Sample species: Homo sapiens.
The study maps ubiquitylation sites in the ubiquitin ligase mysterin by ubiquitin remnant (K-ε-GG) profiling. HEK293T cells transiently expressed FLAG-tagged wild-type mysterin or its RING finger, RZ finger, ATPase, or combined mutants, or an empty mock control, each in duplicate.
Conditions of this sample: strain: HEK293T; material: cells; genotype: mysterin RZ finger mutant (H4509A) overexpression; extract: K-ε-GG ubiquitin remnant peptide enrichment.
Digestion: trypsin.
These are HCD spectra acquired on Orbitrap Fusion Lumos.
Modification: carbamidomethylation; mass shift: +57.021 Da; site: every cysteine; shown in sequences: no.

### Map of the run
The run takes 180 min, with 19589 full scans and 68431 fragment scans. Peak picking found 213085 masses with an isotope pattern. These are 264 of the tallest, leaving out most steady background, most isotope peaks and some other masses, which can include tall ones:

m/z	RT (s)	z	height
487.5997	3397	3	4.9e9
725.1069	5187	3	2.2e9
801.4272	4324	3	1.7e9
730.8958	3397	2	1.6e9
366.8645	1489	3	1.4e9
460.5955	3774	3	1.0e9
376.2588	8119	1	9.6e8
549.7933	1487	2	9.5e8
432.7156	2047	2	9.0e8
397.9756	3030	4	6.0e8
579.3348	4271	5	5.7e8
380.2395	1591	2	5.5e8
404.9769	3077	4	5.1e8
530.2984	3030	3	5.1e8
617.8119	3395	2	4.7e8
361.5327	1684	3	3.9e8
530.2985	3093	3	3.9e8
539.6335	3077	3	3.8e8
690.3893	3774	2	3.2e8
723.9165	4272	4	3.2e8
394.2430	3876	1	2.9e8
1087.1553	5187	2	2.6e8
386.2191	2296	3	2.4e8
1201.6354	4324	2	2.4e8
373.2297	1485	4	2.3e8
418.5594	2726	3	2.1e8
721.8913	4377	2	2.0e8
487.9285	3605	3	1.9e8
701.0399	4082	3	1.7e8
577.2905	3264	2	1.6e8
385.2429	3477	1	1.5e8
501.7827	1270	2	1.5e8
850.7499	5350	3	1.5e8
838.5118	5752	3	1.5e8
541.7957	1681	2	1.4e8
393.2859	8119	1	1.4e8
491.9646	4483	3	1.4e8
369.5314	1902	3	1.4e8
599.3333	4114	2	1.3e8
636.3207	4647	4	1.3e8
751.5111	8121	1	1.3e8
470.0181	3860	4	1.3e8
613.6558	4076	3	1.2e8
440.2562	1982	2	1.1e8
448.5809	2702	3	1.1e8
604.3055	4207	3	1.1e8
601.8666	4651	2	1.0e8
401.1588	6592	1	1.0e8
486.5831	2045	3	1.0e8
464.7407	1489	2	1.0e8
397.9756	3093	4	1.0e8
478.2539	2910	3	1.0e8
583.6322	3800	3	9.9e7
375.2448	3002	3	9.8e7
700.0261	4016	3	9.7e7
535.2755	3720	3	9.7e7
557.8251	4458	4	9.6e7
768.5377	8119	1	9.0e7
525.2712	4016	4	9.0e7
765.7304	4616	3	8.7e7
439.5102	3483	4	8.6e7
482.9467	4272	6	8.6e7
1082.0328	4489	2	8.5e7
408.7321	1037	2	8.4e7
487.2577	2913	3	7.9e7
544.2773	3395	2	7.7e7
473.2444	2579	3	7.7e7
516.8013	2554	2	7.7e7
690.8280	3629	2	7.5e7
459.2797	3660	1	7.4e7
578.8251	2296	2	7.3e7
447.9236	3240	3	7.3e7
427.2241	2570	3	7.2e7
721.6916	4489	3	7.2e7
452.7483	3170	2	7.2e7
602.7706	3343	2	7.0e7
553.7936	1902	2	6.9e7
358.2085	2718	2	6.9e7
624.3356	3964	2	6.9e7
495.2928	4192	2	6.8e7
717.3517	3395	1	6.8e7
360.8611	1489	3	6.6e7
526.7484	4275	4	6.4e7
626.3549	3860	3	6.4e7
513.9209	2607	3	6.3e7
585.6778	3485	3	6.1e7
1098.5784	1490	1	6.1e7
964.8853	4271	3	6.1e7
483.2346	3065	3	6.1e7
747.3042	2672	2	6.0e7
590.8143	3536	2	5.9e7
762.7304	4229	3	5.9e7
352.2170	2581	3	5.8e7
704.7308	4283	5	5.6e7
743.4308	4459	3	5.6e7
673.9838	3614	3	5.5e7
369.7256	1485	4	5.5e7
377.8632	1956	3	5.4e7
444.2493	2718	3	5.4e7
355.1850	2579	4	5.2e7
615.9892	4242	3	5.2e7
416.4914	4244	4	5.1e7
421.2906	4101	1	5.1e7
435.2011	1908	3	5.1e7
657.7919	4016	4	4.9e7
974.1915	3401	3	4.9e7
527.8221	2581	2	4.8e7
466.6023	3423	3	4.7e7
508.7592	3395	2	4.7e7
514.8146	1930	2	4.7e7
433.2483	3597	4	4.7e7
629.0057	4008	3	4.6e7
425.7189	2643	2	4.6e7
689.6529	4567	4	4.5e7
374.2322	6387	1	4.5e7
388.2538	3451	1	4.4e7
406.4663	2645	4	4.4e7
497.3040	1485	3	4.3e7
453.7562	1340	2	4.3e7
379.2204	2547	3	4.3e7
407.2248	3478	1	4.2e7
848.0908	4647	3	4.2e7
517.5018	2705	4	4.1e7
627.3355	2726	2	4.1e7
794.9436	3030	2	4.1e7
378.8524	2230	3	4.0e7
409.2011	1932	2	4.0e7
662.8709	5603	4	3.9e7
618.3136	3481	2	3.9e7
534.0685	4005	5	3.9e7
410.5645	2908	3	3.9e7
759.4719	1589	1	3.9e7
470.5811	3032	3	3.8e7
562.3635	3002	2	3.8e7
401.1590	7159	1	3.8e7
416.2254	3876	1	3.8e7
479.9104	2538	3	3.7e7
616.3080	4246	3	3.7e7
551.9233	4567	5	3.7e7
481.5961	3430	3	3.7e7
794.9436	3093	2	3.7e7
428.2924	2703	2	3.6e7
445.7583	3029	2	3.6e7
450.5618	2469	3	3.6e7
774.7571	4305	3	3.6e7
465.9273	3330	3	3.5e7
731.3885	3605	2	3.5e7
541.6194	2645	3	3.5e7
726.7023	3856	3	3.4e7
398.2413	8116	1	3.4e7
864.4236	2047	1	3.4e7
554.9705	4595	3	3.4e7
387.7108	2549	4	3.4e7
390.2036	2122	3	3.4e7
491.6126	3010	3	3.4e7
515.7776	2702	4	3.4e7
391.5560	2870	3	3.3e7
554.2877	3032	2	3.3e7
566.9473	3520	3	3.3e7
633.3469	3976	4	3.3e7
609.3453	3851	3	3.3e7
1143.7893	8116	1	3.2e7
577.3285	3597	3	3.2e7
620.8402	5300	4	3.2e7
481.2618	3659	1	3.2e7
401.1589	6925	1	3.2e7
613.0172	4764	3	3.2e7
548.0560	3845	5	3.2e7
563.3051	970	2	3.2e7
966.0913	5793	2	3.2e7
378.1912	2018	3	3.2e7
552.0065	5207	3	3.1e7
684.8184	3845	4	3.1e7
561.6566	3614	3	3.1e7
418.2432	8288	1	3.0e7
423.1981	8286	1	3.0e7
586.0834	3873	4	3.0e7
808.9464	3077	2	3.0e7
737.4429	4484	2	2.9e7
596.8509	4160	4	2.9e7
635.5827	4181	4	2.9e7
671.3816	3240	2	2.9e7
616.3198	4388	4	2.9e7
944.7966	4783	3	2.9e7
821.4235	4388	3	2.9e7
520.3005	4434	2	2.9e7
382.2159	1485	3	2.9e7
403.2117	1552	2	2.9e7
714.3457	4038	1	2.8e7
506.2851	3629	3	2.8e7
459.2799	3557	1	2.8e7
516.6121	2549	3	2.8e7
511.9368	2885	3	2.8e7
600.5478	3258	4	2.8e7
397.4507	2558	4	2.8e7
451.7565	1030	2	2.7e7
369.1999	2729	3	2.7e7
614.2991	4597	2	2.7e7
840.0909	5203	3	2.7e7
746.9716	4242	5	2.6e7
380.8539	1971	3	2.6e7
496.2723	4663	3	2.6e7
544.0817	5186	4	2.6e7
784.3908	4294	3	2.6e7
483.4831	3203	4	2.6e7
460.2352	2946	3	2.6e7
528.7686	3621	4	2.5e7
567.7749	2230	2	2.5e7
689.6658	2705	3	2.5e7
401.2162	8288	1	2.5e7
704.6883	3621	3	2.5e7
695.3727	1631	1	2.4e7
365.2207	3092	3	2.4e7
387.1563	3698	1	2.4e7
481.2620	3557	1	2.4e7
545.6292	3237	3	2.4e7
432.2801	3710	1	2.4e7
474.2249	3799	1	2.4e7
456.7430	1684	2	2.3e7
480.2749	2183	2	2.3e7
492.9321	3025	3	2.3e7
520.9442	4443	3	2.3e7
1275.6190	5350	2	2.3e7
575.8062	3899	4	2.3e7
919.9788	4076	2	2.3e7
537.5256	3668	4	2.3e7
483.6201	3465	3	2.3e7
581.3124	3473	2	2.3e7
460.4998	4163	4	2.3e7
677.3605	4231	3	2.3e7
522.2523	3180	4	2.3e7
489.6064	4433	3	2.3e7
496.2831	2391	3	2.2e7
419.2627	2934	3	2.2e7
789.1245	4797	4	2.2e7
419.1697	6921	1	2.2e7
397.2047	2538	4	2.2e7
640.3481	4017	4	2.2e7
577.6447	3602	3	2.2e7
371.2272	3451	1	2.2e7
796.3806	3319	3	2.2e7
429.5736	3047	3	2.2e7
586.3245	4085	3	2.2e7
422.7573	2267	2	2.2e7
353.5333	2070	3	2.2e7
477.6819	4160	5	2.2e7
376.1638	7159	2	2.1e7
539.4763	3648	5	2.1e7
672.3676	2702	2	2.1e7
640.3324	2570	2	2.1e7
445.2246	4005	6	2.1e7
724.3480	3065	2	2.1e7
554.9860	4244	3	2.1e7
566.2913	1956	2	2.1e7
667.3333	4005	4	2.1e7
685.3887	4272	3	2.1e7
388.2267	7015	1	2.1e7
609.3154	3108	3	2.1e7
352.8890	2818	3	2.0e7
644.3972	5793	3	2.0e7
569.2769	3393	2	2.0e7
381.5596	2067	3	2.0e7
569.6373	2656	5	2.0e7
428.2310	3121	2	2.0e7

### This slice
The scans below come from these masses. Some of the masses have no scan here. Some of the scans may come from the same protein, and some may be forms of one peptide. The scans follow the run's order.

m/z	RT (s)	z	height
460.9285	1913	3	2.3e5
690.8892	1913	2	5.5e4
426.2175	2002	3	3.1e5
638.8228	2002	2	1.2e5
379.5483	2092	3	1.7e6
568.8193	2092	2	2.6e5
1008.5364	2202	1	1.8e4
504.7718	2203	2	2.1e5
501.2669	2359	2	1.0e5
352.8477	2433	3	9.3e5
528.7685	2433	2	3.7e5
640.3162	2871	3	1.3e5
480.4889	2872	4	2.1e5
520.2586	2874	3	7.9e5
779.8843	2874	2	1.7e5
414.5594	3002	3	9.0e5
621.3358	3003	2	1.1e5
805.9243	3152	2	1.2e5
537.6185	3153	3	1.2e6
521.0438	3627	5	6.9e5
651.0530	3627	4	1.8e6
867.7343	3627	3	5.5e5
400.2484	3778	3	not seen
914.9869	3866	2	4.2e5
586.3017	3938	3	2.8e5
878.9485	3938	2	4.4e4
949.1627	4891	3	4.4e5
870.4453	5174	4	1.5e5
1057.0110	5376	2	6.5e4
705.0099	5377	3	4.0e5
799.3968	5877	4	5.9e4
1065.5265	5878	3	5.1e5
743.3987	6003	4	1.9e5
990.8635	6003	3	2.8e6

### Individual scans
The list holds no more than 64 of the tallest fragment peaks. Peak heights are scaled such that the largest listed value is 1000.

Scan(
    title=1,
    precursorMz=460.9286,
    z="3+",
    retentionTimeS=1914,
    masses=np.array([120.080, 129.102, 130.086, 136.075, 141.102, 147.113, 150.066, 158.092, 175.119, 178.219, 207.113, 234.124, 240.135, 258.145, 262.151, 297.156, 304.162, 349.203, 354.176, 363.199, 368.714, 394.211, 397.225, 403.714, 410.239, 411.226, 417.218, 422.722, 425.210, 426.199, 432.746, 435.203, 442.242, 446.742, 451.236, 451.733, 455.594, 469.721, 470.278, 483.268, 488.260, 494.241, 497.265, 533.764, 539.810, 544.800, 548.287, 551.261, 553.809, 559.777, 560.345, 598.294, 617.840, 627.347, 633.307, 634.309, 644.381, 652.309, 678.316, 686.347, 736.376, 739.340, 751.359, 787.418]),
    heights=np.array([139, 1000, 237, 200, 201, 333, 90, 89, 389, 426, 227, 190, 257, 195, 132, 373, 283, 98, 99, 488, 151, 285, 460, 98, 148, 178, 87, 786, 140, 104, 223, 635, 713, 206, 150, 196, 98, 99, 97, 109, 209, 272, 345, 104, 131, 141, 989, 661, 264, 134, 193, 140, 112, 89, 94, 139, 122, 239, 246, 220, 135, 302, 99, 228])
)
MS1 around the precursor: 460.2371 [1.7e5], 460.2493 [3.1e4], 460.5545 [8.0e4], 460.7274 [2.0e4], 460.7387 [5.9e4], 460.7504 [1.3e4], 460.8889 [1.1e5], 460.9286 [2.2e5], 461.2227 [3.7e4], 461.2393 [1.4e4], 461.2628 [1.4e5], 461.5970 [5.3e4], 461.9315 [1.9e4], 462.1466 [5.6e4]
Possible peptides:
- RLGDK[GG]HATLQK (prob. 0.99)
Protein: Transcription intermediary factor 1-beta (TRIM28, Q13263)
Peak labels: {"y1-H2O": 129.102, "y1-NH3": 130.086, "y1": 147.113, "y2-NH3": 258.145, "y6++": 349.203, "b6++": 411.226, "b4-NH3": 425.210, "b4": 442.242, "b7++": 446.742, "y7++": 470.278, "b8-H2O++": 488.260, "b8++": 497.265, "b9-H2O++": 544.800, "b9++": 553.809, "y5": 560.345, "b10++": 617.840}

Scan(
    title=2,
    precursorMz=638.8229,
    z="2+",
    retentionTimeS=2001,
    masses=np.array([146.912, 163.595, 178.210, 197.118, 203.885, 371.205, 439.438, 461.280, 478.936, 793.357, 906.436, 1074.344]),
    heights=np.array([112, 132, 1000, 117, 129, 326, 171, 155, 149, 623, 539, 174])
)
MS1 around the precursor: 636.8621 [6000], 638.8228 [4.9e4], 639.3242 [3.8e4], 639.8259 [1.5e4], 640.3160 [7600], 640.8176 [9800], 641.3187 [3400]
Possible peptides:
- AGK[GG]ITDEEATK (prob. 0.60)
Protein: ATP-dependent 6-phosphofructokinase, muscle type (PFKM, P08237), if the peptide is right
Peak labels: {"b3": 371.205, "y7": 793.357, "y8": 906.436}

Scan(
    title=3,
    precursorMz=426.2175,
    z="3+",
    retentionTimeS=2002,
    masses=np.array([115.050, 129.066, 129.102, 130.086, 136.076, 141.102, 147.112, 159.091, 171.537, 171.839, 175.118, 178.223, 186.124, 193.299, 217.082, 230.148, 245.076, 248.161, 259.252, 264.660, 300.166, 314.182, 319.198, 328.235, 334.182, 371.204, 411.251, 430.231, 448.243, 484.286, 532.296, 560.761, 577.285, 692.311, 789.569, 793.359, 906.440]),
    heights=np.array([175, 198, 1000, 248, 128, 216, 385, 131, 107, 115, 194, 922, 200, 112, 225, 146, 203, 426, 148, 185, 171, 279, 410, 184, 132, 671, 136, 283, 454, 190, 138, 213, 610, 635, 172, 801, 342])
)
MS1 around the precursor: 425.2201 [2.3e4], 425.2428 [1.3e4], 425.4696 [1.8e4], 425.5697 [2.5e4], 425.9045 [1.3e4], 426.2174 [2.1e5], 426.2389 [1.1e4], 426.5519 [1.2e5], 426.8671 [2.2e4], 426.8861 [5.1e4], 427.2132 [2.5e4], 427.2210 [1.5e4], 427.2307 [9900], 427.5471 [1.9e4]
Possible peptides:
- AGK[GG]ITDEEATK (prob. 0.99)
Protein: ATP-dependent 6-phosphofructokinase, muscle type (PFKM, P08237)
Peak labels: {"b2": 129.066, "y1-H2O": 129.102, "y1-NH3": 130.086, "y1": 147.112, "TD internal": 217.082, "y2-H2O": 230.148, "DE internal": 245.076, "y2": 248.161, "GK[GG] internal": 300.166, "y3": 319.198, "b3": 371.204, "y4-H2O": 430.231, "y4": 448.243, "b4": 484.286, "y5": 577.285, "y6": 692.311, "y7": 793.359, "y8": 906.440}

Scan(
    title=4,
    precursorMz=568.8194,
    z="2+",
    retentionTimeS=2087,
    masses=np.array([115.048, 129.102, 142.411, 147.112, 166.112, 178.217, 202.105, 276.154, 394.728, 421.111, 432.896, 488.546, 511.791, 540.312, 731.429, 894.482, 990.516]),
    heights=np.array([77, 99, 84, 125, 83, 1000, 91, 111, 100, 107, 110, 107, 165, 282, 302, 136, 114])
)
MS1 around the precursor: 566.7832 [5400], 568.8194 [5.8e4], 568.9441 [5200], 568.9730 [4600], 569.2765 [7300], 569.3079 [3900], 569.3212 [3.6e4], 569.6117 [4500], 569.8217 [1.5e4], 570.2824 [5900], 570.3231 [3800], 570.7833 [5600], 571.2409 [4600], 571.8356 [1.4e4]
Possible peptides:
- K[GG]YVDKLEK (prob. 0.99)
Protein: Ubiquitin carboxyl-terminal hydrolase 5 (USP5, P45974)
Peak labels: {"y1-H2O": 129.102, "y1": 147.112, "y2": 276.154, "y6": 731.429, "y7": 894.482, "b7": 990.516}

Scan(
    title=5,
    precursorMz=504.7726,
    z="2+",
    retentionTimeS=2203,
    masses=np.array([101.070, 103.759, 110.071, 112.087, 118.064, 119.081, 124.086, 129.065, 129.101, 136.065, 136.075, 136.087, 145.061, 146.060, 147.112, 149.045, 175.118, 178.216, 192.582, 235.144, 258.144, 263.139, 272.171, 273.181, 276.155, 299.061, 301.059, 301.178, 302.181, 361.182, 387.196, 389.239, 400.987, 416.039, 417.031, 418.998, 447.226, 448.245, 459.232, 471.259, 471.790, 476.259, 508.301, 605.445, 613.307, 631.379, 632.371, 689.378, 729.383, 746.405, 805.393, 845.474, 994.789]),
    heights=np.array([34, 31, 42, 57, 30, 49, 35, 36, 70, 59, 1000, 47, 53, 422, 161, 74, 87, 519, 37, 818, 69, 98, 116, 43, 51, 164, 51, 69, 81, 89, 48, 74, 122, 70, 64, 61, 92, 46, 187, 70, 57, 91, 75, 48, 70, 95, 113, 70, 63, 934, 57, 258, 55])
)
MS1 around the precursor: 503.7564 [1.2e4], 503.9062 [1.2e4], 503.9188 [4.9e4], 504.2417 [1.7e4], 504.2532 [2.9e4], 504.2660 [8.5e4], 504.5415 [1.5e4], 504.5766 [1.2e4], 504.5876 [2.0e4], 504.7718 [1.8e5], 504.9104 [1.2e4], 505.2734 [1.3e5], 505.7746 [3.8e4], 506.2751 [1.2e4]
Possible peptides:
- YVDK[GG]LEK (prob. 0.99)
Protein: Ubiquitin carboxyl-terminal hydrolase 5 (USP5, P45974)
Peak labels: {"y1-H2O": 129.101, "imm(Y)": 136.075, "y1": 147.112, "a2": 235.144, "y2-H2O": 258.144, "b2": 263.139, "y2": 276.155, "y3": 389.239, "DK[GG]L internal": 471.259, "y4": 631.379, "y5-NH3": 729.383, "y5": 746.405, "y6": 845.474}

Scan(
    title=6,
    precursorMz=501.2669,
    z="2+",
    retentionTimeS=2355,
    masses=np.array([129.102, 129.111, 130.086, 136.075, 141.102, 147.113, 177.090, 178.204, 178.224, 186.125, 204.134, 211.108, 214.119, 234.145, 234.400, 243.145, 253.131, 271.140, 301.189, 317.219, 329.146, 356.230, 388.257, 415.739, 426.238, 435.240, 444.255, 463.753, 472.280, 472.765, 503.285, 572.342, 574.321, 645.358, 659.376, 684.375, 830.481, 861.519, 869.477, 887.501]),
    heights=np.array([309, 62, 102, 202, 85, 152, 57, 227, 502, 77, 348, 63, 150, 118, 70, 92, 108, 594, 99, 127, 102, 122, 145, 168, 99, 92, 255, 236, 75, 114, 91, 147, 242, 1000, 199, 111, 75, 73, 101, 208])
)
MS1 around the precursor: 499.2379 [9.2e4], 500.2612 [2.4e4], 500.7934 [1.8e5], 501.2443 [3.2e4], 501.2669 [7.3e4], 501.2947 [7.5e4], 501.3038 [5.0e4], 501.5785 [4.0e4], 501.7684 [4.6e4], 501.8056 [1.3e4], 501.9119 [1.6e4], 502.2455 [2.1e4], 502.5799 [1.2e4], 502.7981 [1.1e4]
Possible peptides:
- AQAEVEGLGK (prob. 0.80)
Protein: Plectin (PLEC, Q15149), if the peptide is right
Peak labels: {"y1-H2O": 129.102, "y1-NH3": 130.086, "y1": 147.113, "y2-H2O": 186.125, "y2": 204.134, "a3": 243.145, "b3-H2O": 253.131, "b3": 271.140, "y3": 317.219, "QAE internal": 329.146, "y4-H2O": 356.230, "y5": 503.285}

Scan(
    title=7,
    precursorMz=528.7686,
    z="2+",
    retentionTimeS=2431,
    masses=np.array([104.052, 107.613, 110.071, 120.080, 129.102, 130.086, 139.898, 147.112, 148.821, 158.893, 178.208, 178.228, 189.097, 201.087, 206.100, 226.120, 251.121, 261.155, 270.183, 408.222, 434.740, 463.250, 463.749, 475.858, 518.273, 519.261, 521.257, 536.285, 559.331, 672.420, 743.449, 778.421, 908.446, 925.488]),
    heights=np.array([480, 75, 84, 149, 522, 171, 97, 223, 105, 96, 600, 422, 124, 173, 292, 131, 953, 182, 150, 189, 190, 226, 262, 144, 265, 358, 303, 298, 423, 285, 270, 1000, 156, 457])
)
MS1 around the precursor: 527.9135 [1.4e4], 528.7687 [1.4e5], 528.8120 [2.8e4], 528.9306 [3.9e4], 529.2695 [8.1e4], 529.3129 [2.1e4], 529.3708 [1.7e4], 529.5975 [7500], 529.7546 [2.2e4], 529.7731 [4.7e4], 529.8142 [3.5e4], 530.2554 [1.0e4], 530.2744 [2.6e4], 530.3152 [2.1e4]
Possible peptides:
- MFK[GG]QFNK (prob. 0.99)
Protein: Transcription intermediary factor 1-beta (TRIM28, Q13263)
Peak labels: {"imm(M)": 104.052, "imm(F)": 120.080, "y1-H2O": 129.102, "y1-NH3": 130.086, "y1": 147.112, "a2": 251.121, "y2": 261.155, "y3": 408.222, "y6++": 463.250, "y6++ 13C": 463.749, "y4-H2O": 518.273, "y4-NH3": 519.261, "b3": 521.257, "y4": 536.285, "y5": 778.421, "y6-NH3": 908.446, "y6": 925.488}

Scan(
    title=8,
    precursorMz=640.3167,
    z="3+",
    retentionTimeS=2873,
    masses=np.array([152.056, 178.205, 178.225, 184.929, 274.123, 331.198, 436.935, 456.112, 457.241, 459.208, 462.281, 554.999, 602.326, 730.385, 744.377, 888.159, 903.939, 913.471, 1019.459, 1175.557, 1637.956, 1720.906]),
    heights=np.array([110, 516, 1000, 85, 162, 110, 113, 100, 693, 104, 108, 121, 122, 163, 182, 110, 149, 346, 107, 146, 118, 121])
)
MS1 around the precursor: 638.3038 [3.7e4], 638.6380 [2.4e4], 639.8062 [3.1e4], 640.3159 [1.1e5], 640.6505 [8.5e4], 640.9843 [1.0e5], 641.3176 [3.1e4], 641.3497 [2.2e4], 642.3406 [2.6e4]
Possible peptides:
- LCEK[GG]VFDPQNDKPSK (prob. 0.90)
Protein: Actin-related protein 2/3 complex subunit 3 (ARPC3, O15145)
Peak labels: {"b2": 274.123, "y3": 331.198, "y8++": 457.241, "b5": 744.377, "y8": 913.471, "y10": 1175.557}

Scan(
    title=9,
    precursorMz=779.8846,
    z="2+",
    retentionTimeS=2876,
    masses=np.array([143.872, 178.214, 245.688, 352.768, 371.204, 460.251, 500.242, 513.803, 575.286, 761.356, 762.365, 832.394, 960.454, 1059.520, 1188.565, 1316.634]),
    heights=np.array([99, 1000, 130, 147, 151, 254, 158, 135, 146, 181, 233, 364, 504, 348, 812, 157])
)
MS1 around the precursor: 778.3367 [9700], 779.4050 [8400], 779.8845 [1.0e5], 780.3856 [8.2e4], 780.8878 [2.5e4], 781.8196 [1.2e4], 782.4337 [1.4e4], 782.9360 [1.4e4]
Possible peptides:
- K[GG]QEVQAWDGEVR (prob. 0.99)
Protein: Ubiquitin carboxyl-terminal hydrolase 5 (USP5, P45974)
Peak labels: {"b2": 371.204, "y4": 460.251, "b3": 500.242, "y5": 575.286, "y6": 761.356, "y7": 832.394, "y8": 960.454, "y9": 1059.520, "y10": 1188.565, "y11": 1316.634}

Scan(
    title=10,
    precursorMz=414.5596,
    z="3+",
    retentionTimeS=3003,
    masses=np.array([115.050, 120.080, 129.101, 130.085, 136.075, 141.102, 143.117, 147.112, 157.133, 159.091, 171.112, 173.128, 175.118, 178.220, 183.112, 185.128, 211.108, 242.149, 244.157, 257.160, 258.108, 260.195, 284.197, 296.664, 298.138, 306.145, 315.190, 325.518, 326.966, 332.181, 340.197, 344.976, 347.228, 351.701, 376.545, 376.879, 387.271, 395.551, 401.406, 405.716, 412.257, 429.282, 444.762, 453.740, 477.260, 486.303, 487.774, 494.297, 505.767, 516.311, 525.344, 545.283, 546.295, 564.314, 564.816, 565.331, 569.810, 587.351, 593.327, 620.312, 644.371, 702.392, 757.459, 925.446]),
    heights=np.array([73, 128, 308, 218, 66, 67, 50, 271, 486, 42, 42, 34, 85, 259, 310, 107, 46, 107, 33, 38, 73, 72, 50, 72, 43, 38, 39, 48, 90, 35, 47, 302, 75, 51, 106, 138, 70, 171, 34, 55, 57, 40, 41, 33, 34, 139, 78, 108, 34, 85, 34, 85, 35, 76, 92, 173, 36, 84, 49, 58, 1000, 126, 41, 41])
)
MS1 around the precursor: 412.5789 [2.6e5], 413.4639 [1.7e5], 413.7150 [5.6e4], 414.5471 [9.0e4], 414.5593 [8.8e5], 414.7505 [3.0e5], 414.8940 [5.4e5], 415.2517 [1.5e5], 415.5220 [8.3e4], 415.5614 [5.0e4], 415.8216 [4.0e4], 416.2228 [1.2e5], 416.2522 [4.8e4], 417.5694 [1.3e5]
Possible peptides:
- [Gln->pyro-Glu]-QVSK[GG]HAFSLK (prob. 0.99)
Protein: Ubiquitin carboxyl-terminal hydrolase 5 (USP5, P45974)
Peak labels: {"imm(F)": 120.080, "y1-H2O": 129.101, "y1-NH3": 130.085, "y1": 147.112, "a2": 183.112, "b2": 211.108, "y2": 260.195, "b3": 298.138, "AFS internal": 306.145, "y3": 347.228, "y6++": 351.701, "y4": 494.297, "y5": 565.331, "y6": 702.392}

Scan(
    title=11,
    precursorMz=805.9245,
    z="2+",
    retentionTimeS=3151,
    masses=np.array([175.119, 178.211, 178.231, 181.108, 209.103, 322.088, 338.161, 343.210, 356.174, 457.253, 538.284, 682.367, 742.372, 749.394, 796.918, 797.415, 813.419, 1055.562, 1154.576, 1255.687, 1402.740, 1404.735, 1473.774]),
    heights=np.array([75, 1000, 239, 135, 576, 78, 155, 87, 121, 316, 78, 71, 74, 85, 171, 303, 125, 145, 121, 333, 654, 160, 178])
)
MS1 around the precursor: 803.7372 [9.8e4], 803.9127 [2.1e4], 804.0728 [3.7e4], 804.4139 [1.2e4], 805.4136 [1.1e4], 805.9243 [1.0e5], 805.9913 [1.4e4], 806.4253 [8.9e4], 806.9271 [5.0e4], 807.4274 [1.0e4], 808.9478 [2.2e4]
Possible peptides:
- HAFSLK[GG]QLDNPAR (prob. 0.99)
Protein: Ubiquitin carboxyl-terminal hydrolase 5 (USP5, P45974)
Peak labels: {"y1": 175.119, "a2": 181.108, "b2": 209.103, "b3-H2O": 338.161, "y3": 343.210, "b3": 356.174, "y4": 457.253, "b5-H2O": 538.284, "prec-H2O++": 796.918, "prec-NH3++": 797.415, "y7": 813.419, "y8": 1055.562, "b9": 1154.576, "y10": 1255.687, "y11": 1402.740, "y12": 1473.774}

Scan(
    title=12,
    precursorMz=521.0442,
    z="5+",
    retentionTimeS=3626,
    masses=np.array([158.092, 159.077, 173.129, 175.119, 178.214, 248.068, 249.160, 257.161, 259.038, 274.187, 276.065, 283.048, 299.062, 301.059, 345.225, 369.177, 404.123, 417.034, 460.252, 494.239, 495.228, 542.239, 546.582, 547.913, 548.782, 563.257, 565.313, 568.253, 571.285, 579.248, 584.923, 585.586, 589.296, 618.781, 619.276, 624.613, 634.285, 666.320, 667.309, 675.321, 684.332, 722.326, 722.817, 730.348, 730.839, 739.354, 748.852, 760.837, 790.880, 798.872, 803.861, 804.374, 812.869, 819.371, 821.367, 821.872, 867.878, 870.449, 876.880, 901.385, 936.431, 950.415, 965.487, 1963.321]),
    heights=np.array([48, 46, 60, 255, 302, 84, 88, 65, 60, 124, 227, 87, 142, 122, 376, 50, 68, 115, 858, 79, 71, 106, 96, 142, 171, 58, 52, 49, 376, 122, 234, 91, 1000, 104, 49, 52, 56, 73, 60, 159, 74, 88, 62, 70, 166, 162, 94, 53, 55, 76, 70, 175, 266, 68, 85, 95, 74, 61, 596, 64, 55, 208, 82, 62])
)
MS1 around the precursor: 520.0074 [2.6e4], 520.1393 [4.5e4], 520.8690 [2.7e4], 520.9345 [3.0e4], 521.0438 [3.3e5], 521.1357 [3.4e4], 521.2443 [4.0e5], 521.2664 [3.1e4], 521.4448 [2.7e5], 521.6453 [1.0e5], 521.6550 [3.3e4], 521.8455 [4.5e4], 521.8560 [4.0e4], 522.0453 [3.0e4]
Possible peptides:
- DCQLNAHK[GG]DHQYQFLEDAVR (prob. 0.99)
Protein: Transcription intermediary factor 1-beta (TRIM28, Q13263)
Peak labels: {"y1-NH3": 158.092, "y1": 175.119, "a2": 248.068, "y2-NH3": 257.161, "y2": 274.187, "b2": 276.065, "y3": 345.225, "b3": 404.123, "y4": 460.252, "b12+++": 542.239, "y5-H2O": 571.285, "b13+++": 584.923, "y5": 589.296, "b13-H2O++": 867.878, "b13++": 876.880, "b14++": 950.415}

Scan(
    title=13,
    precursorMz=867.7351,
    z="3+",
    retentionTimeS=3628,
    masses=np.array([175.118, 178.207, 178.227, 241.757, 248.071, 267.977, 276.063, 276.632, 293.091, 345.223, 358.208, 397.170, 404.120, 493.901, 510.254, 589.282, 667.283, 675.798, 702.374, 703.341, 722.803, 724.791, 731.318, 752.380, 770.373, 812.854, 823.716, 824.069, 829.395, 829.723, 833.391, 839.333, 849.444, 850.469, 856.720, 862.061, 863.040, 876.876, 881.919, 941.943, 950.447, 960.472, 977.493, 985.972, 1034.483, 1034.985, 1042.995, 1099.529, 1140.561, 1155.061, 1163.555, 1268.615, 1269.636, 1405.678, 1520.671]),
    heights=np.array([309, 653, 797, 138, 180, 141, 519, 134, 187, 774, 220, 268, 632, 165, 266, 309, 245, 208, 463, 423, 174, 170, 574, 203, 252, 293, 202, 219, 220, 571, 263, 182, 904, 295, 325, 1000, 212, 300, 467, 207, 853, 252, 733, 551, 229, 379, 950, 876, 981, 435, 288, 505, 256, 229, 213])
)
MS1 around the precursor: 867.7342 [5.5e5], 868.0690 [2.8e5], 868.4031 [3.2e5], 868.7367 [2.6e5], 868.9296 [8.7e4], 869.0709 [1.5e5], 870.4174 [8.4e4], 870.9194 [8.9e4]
Same neutral mass as scan 12, in a different charge state and at about the same time. Shared peaks include scan 12's b2, b3, b13++, y1, y3 and y5.
Possible peptides:
- DCQLNAHK[GG]DHQYQFLEDAVR (prob. 0.99)
Protein: Transcription intermediary factor 1-beta (TRIM28, Q13263)
Peak labels: {"y1": 175.118, "a2": 248.071, "b2": 276.063, "y3": 345.223, "b3": 404.120, "y5": 589.282, "b10++": 667.283, "y6": 702.374, "y11++": 703.341, "b11-NH3++": 722.803, "b11++": 731.318, "b12++": 812.854, "b7": 839.333, "y7": 849.444, "prec-NH3+++": 862.061, "b13++": 876.876, "y13++": 881.919, "y14-NH3++": 941.943, "y14++": 950.447, "y8-NH3": 960.472, "y8": 977.493, "y15++": 985.972, "y16-NH3++": 1034.483, "y16-NH3++ 13C": 1034.985, "y16++": 1042.995, "y17++": 1099.529, "y9": 1140.561, "y18-NH3++": 1155.061, "y18++": 1163.555, "y10": 1268.615, "y11": 1405.678}

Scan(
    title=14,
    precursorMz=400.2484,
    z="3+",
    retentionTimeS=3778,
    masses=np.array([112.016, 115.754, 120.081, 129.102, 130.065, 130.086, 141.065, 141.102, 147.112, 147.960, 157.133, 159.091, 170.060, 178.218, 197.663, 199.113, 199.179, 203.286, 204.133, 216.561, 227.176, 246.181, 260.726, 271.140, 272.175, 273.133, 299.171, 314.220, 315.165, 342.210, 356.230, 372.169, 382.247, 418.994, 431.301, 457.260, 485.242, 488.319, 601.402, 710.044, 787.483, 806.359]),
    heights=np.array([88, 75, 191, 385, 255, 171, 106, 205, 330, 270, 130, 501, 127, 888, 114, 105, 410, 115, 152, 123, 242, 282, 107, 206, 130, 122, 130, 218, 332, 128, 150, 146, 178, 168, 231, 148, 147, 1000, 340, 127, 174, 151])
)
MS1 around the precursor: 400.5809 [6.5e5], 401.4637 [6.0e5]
Possible peptides:
- ILANWLK[GG]VK (prob. 0.99)
Protein: Germinal-center associated nuclear protein (MCM3AP, O60318)
Peak labels: {"y1-H2O": 129.102, "y1-NH3": 130.086, "y1": 147.112, "imm(W)": 159.091, "a2": 199.179, "b2": 227.176, "y2": 246.181, "LAN internal": 299.171, "ANW internal": 372.169, "y3": 488.319, "y4": 601.402, "y5": 787.483}

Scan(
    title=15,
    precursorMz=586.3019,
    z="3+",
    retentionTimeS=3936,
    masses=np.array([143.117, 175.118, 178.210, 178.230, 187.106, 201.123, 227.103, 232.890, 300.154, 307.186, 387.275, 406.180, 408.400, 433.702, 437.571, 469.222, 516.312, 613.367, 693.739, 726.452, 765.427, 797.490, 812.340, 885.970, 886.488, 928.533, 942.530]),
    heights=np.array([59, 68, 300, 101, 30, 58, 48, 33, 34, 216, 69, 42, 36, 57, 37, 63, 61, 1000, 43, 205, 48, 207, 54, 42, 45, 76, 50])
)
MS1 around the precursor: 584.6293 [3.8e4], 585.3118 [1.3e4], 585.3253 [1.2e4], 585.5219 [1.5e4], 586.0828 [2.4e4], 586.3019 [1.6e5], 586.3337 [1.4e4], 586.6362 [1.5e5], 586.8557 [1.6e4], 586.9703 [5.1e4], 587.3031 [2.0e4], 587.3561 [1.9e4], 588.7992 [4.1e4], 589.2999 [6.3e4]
Possible peptides:
- QAEEEK[GG]MALPELVR (prob. 0.99)
Protein: Ubiquitin carboxyl-terminal hydrolase 5 (USP5, P45974)
Peak labels: {"y1": 175.118, "PE internal": 227.103, "y5++": 307.186, "y3": 387.275, "b6-H2O++": 406.180, "y4": 516.312, "y5": 613.367, "y6": 726.452, "y7": 797.490, "b6-NH3": 812.340, "y8": 928.533}

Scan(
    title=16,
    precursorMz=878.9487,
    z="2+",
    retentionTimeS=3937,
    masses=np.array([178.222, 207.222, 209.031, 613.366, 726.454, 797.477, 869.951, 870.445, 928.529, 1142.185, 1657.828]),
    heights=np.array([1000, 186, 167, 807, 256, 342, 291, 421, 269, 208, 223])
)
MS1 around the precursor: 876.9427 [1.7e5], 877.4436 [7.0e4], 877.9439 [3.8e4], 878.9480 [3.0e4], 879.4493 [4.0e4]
Same neutral mass as scan 15, in a different charge state and at about the same time. Shared peaks include that scan's y5, y6, y7 and y8.
Possible peptides:
- QAEEEK[GG]MALPELVR (prob. 0.90)
Protein: Ubiquitin carboxyl-terminal hydrolase 5 (USP5, P45974)
Peak labels: {"y5": 613.366, "y6": 726.454, "y7": 797.477, "prec-H2O++": 869.951, "prec-NH3++": 870.445, "y8": 928.529}

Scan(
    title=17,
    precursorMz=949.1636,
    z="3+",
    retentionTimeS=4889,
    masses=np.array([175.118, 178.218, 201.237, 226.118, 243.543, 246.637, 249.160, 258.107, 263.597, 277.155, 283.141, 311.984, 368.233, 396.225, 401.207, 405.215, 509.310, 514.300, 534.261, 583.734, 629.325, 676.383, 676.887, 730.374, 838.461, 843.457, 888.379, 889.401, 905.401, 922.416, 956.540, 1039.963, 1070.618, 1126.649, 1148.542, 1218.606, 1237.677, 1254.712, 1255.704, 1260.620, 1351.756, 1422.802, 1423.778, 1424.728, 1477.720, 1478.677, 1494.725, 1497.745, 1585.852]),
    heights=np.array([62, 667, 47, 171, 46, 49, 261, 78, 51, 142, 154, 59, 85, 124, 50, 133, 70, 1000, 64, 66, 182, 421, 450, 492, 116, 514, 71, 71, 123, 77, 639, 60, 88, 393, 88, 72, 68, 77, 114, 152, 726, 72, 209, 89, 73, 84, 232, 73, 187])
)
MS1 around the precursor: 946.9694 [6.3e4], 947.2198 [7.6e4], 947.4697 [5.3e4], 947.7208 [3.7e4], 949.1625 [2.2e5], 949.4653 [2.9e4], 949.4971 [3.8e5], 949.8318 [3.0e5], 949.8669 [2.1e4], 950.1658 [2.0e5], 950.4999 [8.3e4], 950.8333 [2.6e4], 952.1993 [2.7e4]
Possible peptides:
- YIQEQNEK[GG]IYAPQGLLLTDPIER (prob. 0.99)
Protein: Golgin subfamily A member 7 (GOLGA7, Q7Z5G4)
Peak labels: {"y1": 175.118, "PQ internal": 226.118, "a2": 249.160, "QE internal": 258.107, "b2": 277.155, "PQG internal": 283.141, "PQGL internal": 396.225, "b3": 405.215, "PQGLL internal": 509.310, "y4": 514.300, "b4": 534.261, "y5": 629.325, "y12++": 676.383, "y12++ 13C": 676.887, "y6": 730.374, "y7": 843.457, "b7-NH3": 888.379, "b7": 905.401, "y8": 956.540, "y10": 1126.649, "y11-NH3": 1237.677, "y11": 1254.712, "b9": 1260.620, "y12": 1351.756, "y13": 1422.802, "b11": 1494.725, "y14": 1585.852}

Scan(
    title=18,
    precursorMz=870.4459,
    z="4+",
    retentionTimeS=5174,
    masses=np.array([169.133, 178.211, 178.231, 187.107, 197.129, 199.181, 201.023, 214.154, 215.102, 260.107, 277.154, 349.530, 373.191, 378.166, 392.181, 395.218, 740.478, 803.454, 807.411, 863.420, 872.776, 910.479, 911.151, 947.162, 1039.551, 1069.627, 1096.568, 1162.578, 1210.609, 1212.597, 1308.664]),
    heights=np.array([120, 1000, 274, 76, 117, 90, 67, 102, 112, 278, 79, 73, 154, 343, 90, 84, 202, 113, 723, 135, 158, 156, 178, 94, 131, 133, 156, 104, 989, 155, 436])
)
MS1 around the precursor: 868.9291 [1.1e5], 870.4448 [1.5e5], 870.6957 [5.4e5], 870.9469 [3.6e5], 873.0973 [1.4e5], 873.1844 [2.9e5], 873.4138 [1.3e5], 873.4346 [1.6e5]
Possible peptides:
- VDYIMQLPVPMDAALNK[GG]EELLEYEEKKR (prob. 0.20)
- VDYIMQLPVPMDAALNKEELLEYEEKK[GG]R (prob. 0.20)
- VDYIMQLPVPMDAALNKEELLEYEEK[GG]KR (prob. 0.20)
Same sequence; the site is what is uncertain.
Protein: Ubiquitin carboxyl-terminal hydrolase 5 (USP5, P45974), if the peptide is right
Peak labels, assuming the first: {"PV-CO internal": 169.133, "a2": 187.107, "PV internal": 197.129, "b2": 215.102, "MQ internal": 260.107, "YI internal": 277.154, "IMQ internal": 373.191, "b3": 378.166, "DYI internal": 392.181, "y19+++": 807.411, "b7": 863.420, "y21+++": 872.776, "y22+++": 910.479, "y17++": 1096.568, "y19++": 1210.609, "y21++": 1308.664}

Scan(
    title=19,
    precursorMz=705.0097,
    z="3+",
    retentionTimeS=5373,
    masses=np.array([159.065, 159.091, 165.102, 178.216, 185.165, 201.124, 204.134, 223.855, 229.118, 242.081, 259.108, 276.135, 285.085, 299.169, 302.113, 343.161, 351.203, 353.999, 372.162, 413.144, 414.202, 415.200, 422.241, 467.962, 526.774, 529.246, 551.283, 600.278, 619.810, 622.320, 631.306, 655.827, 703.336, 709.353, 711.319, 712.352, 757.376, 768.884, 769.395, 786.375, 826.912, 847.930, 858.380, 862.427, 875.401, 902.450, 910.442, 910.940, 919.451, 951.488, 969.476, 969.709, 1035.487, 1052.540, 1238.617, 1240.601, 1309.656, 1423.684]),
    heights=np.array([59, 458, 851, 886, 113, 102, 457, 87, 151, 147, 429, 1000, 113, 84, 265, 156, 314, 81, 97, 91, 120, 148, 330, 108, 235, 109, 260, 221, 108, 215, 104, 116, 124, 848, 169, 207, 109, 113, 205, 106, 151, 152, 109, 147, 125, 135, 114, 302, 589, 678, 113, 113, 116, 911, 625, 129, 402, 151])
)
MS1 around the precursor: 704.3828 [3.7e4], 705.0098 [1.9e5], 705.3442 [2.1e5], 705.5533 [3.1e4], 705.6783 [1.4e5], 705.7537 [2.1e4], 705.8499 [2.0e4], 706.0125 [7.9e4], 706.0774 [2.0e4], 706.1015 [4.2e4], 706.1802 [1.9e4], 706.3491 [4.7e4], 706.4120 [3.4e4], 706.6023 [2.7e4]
Possible peptides:
- FQWDLNAWTK[GG]SAEAFGK (prob. 0.99)
Protein: Transcription intermediary factor 1-beta (TRIM28, Q13263)
Peak labels: {"imm(W)": 159.091, "DL-CO internal": 201.124, "y2": 204.134, "DL internal": 229.118, "b2-NH3": 259.108, "b2": 276.135, "WD internal": 302.113, "DLN internal": 343.161, "y3": 351.203, "WDL internal": 415.200, "y4": 422.241, "y9++": 526.774, "y5": 551.283, "y10++": 619.810, "y6": 622.320, "y7": 709.353, "y12++": 712.352, "b7-NH3": 858.380, "b7": 875.401, "y15-H2O++": 910.442, "y15-NH3++": 910.940, "y15++": 919.451, "y8": 951.488, "y9": 1052.540, "y10": 1238.617, "y11": 1309.656, "y12": 1423.684}

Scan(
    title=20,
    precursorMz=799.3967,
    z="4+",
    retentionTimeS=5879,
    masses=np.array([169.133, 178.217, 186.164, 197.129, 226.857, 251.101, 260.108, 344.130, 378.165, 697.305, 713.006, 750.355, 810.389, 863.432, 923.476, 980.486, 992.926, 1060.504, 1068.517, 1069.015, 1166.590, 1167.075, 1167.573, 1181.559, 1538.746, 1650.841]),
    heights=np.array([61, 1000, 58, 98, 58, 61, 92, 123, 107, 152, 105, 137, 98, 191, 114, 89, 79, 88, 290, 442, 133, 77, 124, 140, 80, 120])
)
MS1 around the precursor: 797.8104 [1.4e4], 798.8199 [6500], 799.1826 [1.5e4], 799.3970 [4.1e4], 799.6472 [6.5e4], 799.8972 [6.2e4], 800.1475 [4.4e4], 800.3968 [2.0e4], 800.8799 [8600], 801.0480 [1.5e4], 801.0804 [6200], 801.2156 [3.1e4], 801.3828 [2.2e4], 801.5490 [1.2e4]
Possible peptides:
- VDYIMQLPVPMDAALNK[GG]EELLEYEEK (prob. 0.90)
Protein: Ubiquitin carboxyl-terminal hydrolase 5 (USP5, P45974)
Peak labels: {"PMD internal": 344.130, "b3": 378.165, "y5": 697.305, "b6": 750.355, "y6": 810.389, "b7": 863.432, "y7": 923.476, "y17++": 1068.517, "y17++ 13C": 1069.015, "y19++": 1166.590, "y9": 1181.559, "y12": 1650.841}

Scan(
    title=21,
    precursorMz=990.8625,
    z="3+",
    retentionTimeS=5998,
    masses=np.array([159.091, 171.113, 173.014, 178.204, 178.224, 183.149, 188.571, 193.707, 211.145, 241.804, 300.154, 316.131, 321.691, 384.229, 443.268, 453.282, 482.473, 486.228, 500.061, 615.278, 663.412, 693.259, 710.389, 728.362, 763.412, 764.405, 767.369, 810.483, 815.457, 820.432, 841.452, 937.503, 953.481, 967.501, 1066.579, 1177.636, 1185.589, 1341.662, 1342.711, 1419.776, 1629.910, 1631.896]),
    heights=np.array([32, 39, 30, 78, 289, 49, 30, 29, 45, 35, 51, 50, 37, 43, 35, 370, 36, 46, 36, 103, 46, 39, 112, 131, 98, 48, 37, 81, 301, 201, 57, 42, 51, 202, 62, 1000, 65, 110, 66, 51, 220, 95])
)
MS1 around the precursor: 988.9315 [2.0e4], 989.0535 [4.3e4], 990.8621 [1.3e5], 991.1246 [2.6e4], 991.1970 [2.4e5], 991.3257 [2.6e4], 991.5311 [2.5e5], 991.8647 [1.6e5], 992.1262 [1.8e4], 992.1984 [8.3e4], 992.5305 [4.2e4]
Possible peptides:
- IGEWELIQESGVPLK[GG]PLFGPGYTGIR (prob. 0.99)
Protein: Ubiquitin carboxyl-terminal hydrolase 5 (USP5, P45974)
Peak labels: {"imm(W)": 159.091, "b2": 171.113, "PL-CO internal": 183.149, "PL internal": 211.145, "b3": 300.154, "EW internal": 316.131, "PLK[GG] internal": 453.282, "b4": 486.228, "b5": 615.278, "y12++": 710.389, "b6": 728.362, "y7": 763.412, "PLK[GG]PLF internal": 810.483, "y14++": 815.457, "y8": 820.432, "b7": 841.452, "y9": 967.501, "y11": 1177.636, "b10": 1185.589, "b12": 1341.662, "y12": 1419.776, "y14": 1629.910}

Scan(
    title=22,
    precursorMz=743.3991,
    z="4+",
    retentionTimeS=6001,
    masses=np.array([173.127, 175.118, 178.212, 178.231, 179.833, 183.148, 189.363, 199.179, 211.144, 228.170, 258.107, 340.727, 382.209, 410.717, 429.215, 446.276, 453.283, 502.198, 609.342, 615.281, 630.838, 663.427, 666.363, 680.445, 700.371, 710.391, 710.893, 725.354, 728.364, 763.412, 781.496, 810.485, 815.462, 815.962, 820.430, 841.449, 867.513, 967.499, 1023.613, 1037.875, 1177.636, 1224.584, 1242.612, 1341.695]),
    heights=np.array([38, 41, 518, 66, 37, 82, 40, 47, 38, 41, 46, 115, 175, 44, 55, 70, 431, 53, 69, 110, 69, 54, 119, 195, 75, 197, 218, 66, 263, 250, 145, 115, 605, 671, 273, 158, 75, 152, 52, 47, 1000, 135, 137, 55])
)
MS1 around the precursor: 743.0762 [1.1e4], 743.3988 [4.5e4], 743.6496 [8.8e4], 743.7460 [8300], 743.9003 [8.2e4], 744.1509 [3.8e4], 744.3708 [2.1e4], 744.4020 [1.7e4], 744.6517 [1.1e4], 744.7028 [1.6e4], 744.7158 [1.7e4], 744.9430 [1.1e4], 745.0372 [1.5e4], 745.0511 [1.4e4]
Same neutral mass as scan 21, at another charge and at about the same time. Recurring here: scan 21's b6, b7, y7, y8, y9, y11, y12++ and y14++.
Possible peptides:
- IGEWELIQESGVPLK[GG]PLFGPGYTGIR (prob. 0.99)
Protein: Ubiquitin carboxyl-terminal hydrolase 5 (USP5, P45974)
Peak labels: {"y1": 175.118, "PL-CO internal": 183.148, "PL internal": 211.144, "QE internal": 258.107, "y7++": 382.209, "y8++": 410.717, "WEL internal": 429.215, "y4": 446.276, "PLK[GG] internal": 453.283, "GEWE internal": 502.198, "y5": 609.342, "b5": 615.281, "y6": 666.363, "a6": 700.371, "y12++": 710.391, "y12++ 13C": 710.893, "b6": 728.364, "y7": 763.412, "PLK[GG]PLF internal": 810.485, "y14++": 815.462, "y14++ 13C": 815.962, "y8": 820.430, "b7": 841.449, "y9": 967.499, "y11": 1177.636, "b11-H2O": 1224.584, "b11": 1242.612, "b12": 1341.695}

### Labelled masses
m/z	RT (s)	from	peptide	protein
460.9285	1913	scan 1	RLGDK[GG]HATLQK	TRIM28
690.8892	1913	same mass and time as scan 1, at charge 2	RLGDK[GG]HATLQK	TRIM28
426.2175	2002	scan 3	AGK[GG]ITDEEATK	PFKM
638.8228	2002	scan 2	AGK[GG]ITDEEATK (uncertain)	PFKM, if the peptide is right
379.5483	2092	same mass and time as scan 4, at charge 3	K[GG]YVDKLEK	USP5
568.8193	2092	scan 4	K[GG]YVDKLEK	USP5
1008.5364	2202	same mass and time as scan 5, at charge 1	YVDK[GG]LEK	USP5
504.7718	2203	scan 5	YVDK[GG]LEK	USP5
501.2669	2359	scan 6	AQAEVEGLGK (uncertain)	PLEC, if the peptide is right
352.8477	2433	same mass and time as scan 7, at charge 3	MFK[GG]QFNK	TRIM28
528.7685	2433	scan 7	MFK[GG]QFNK	TRIM28
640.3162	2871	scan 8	LCEK[GG]VFDPQNDKPSK	ARPC3
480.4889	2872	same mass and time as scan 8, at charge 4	LCEK[GG]VFDPQNDKPSK	ARPC3
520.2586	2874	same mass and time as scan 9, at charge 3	K[GG]QEVQAWDGEVR	USP5
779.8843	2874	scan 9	K[GG]QEVQAWDGEVR	USP5
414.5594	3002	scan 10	[Gln->pyro-Glu]-QVSK[GG]HAFSLK	USP5
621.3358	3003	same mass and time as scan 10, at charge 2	[Gln->pyro-Glu]-QVSK[GG]HAFSLK	USP5
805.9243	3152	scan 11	HAFSLK[GG]QLDNPAR	USP5
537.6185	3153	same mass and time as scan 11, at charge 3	HAFSLK[GG]QLDNPAR	USP5
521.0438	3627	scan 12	DCQLNAHK[GG]DHQYQFLEDAVR	TRIM28
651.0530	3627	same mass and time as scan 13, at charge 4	DCQLNAHK[GG]DHQYQFLEDAVR	TRIM28
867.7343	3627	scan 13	DCQLNAHK[GG]DHQYQFLEDAVR	TRIM28
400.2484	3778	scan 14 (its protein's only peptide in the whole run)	ILANWLK[GG]VK	MCM3AP (rests on one peptide)
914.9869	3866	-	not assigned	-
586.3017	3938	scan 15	QAEEEK[GG]MALPELVR	USP5
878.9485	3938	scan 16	QAEEEK[GG]MALPELVR	USP5
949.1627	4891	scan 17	YIQEQNEK[GG]IYAPQGLLLTDPIER	GOLGA7
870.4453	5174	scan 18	VDYIMQLPVPMDAALNK[GG]EELLEYEEKKR (only a guess)	USP5, if the peptide is right
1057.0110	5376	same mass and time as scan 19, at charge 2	FQWDLNAWTK[GG]SAEAFGK	TRIM28
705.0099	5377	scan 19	FQWDLNAWTK[GG]SAEAFGK	TRIM28
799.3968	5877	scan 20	VDYIMQLPVPMDAALNK[GG]EELLEYEEK	USP5
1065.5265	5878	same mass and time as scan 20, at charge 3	VDYIMQLPVPMDAALNK[GG]EELLEYEEK	USP5
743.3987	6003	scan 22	IGEWELIQESGVPLK[GG]PLFGPGYTGIR	USP5
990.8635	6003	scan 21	IGEWELIQESGVPLK[GG]PLFGPGYTGIR	USP5

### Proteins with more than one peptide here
- Scans 1, 7, 12, 13 and 19: 4 peptides of Transcription intermediary factor 1-beta (TRIM28, Q13263). These scans cover residues 231-250, 262-272, 391-407 and 768-774 of its 835 residues.
- Scans 4, 5, 9, 10, 11, 15, 16, 20, 21 and 22: 8 peptides of Ubiquitin carboxyl-terminal hydrolase 5 (USP5, P45974). These scans cover residues 163-191, 304-329, 353-360, 483-508 and 511-524 of its 858 residues. Scan 18 may belong here too.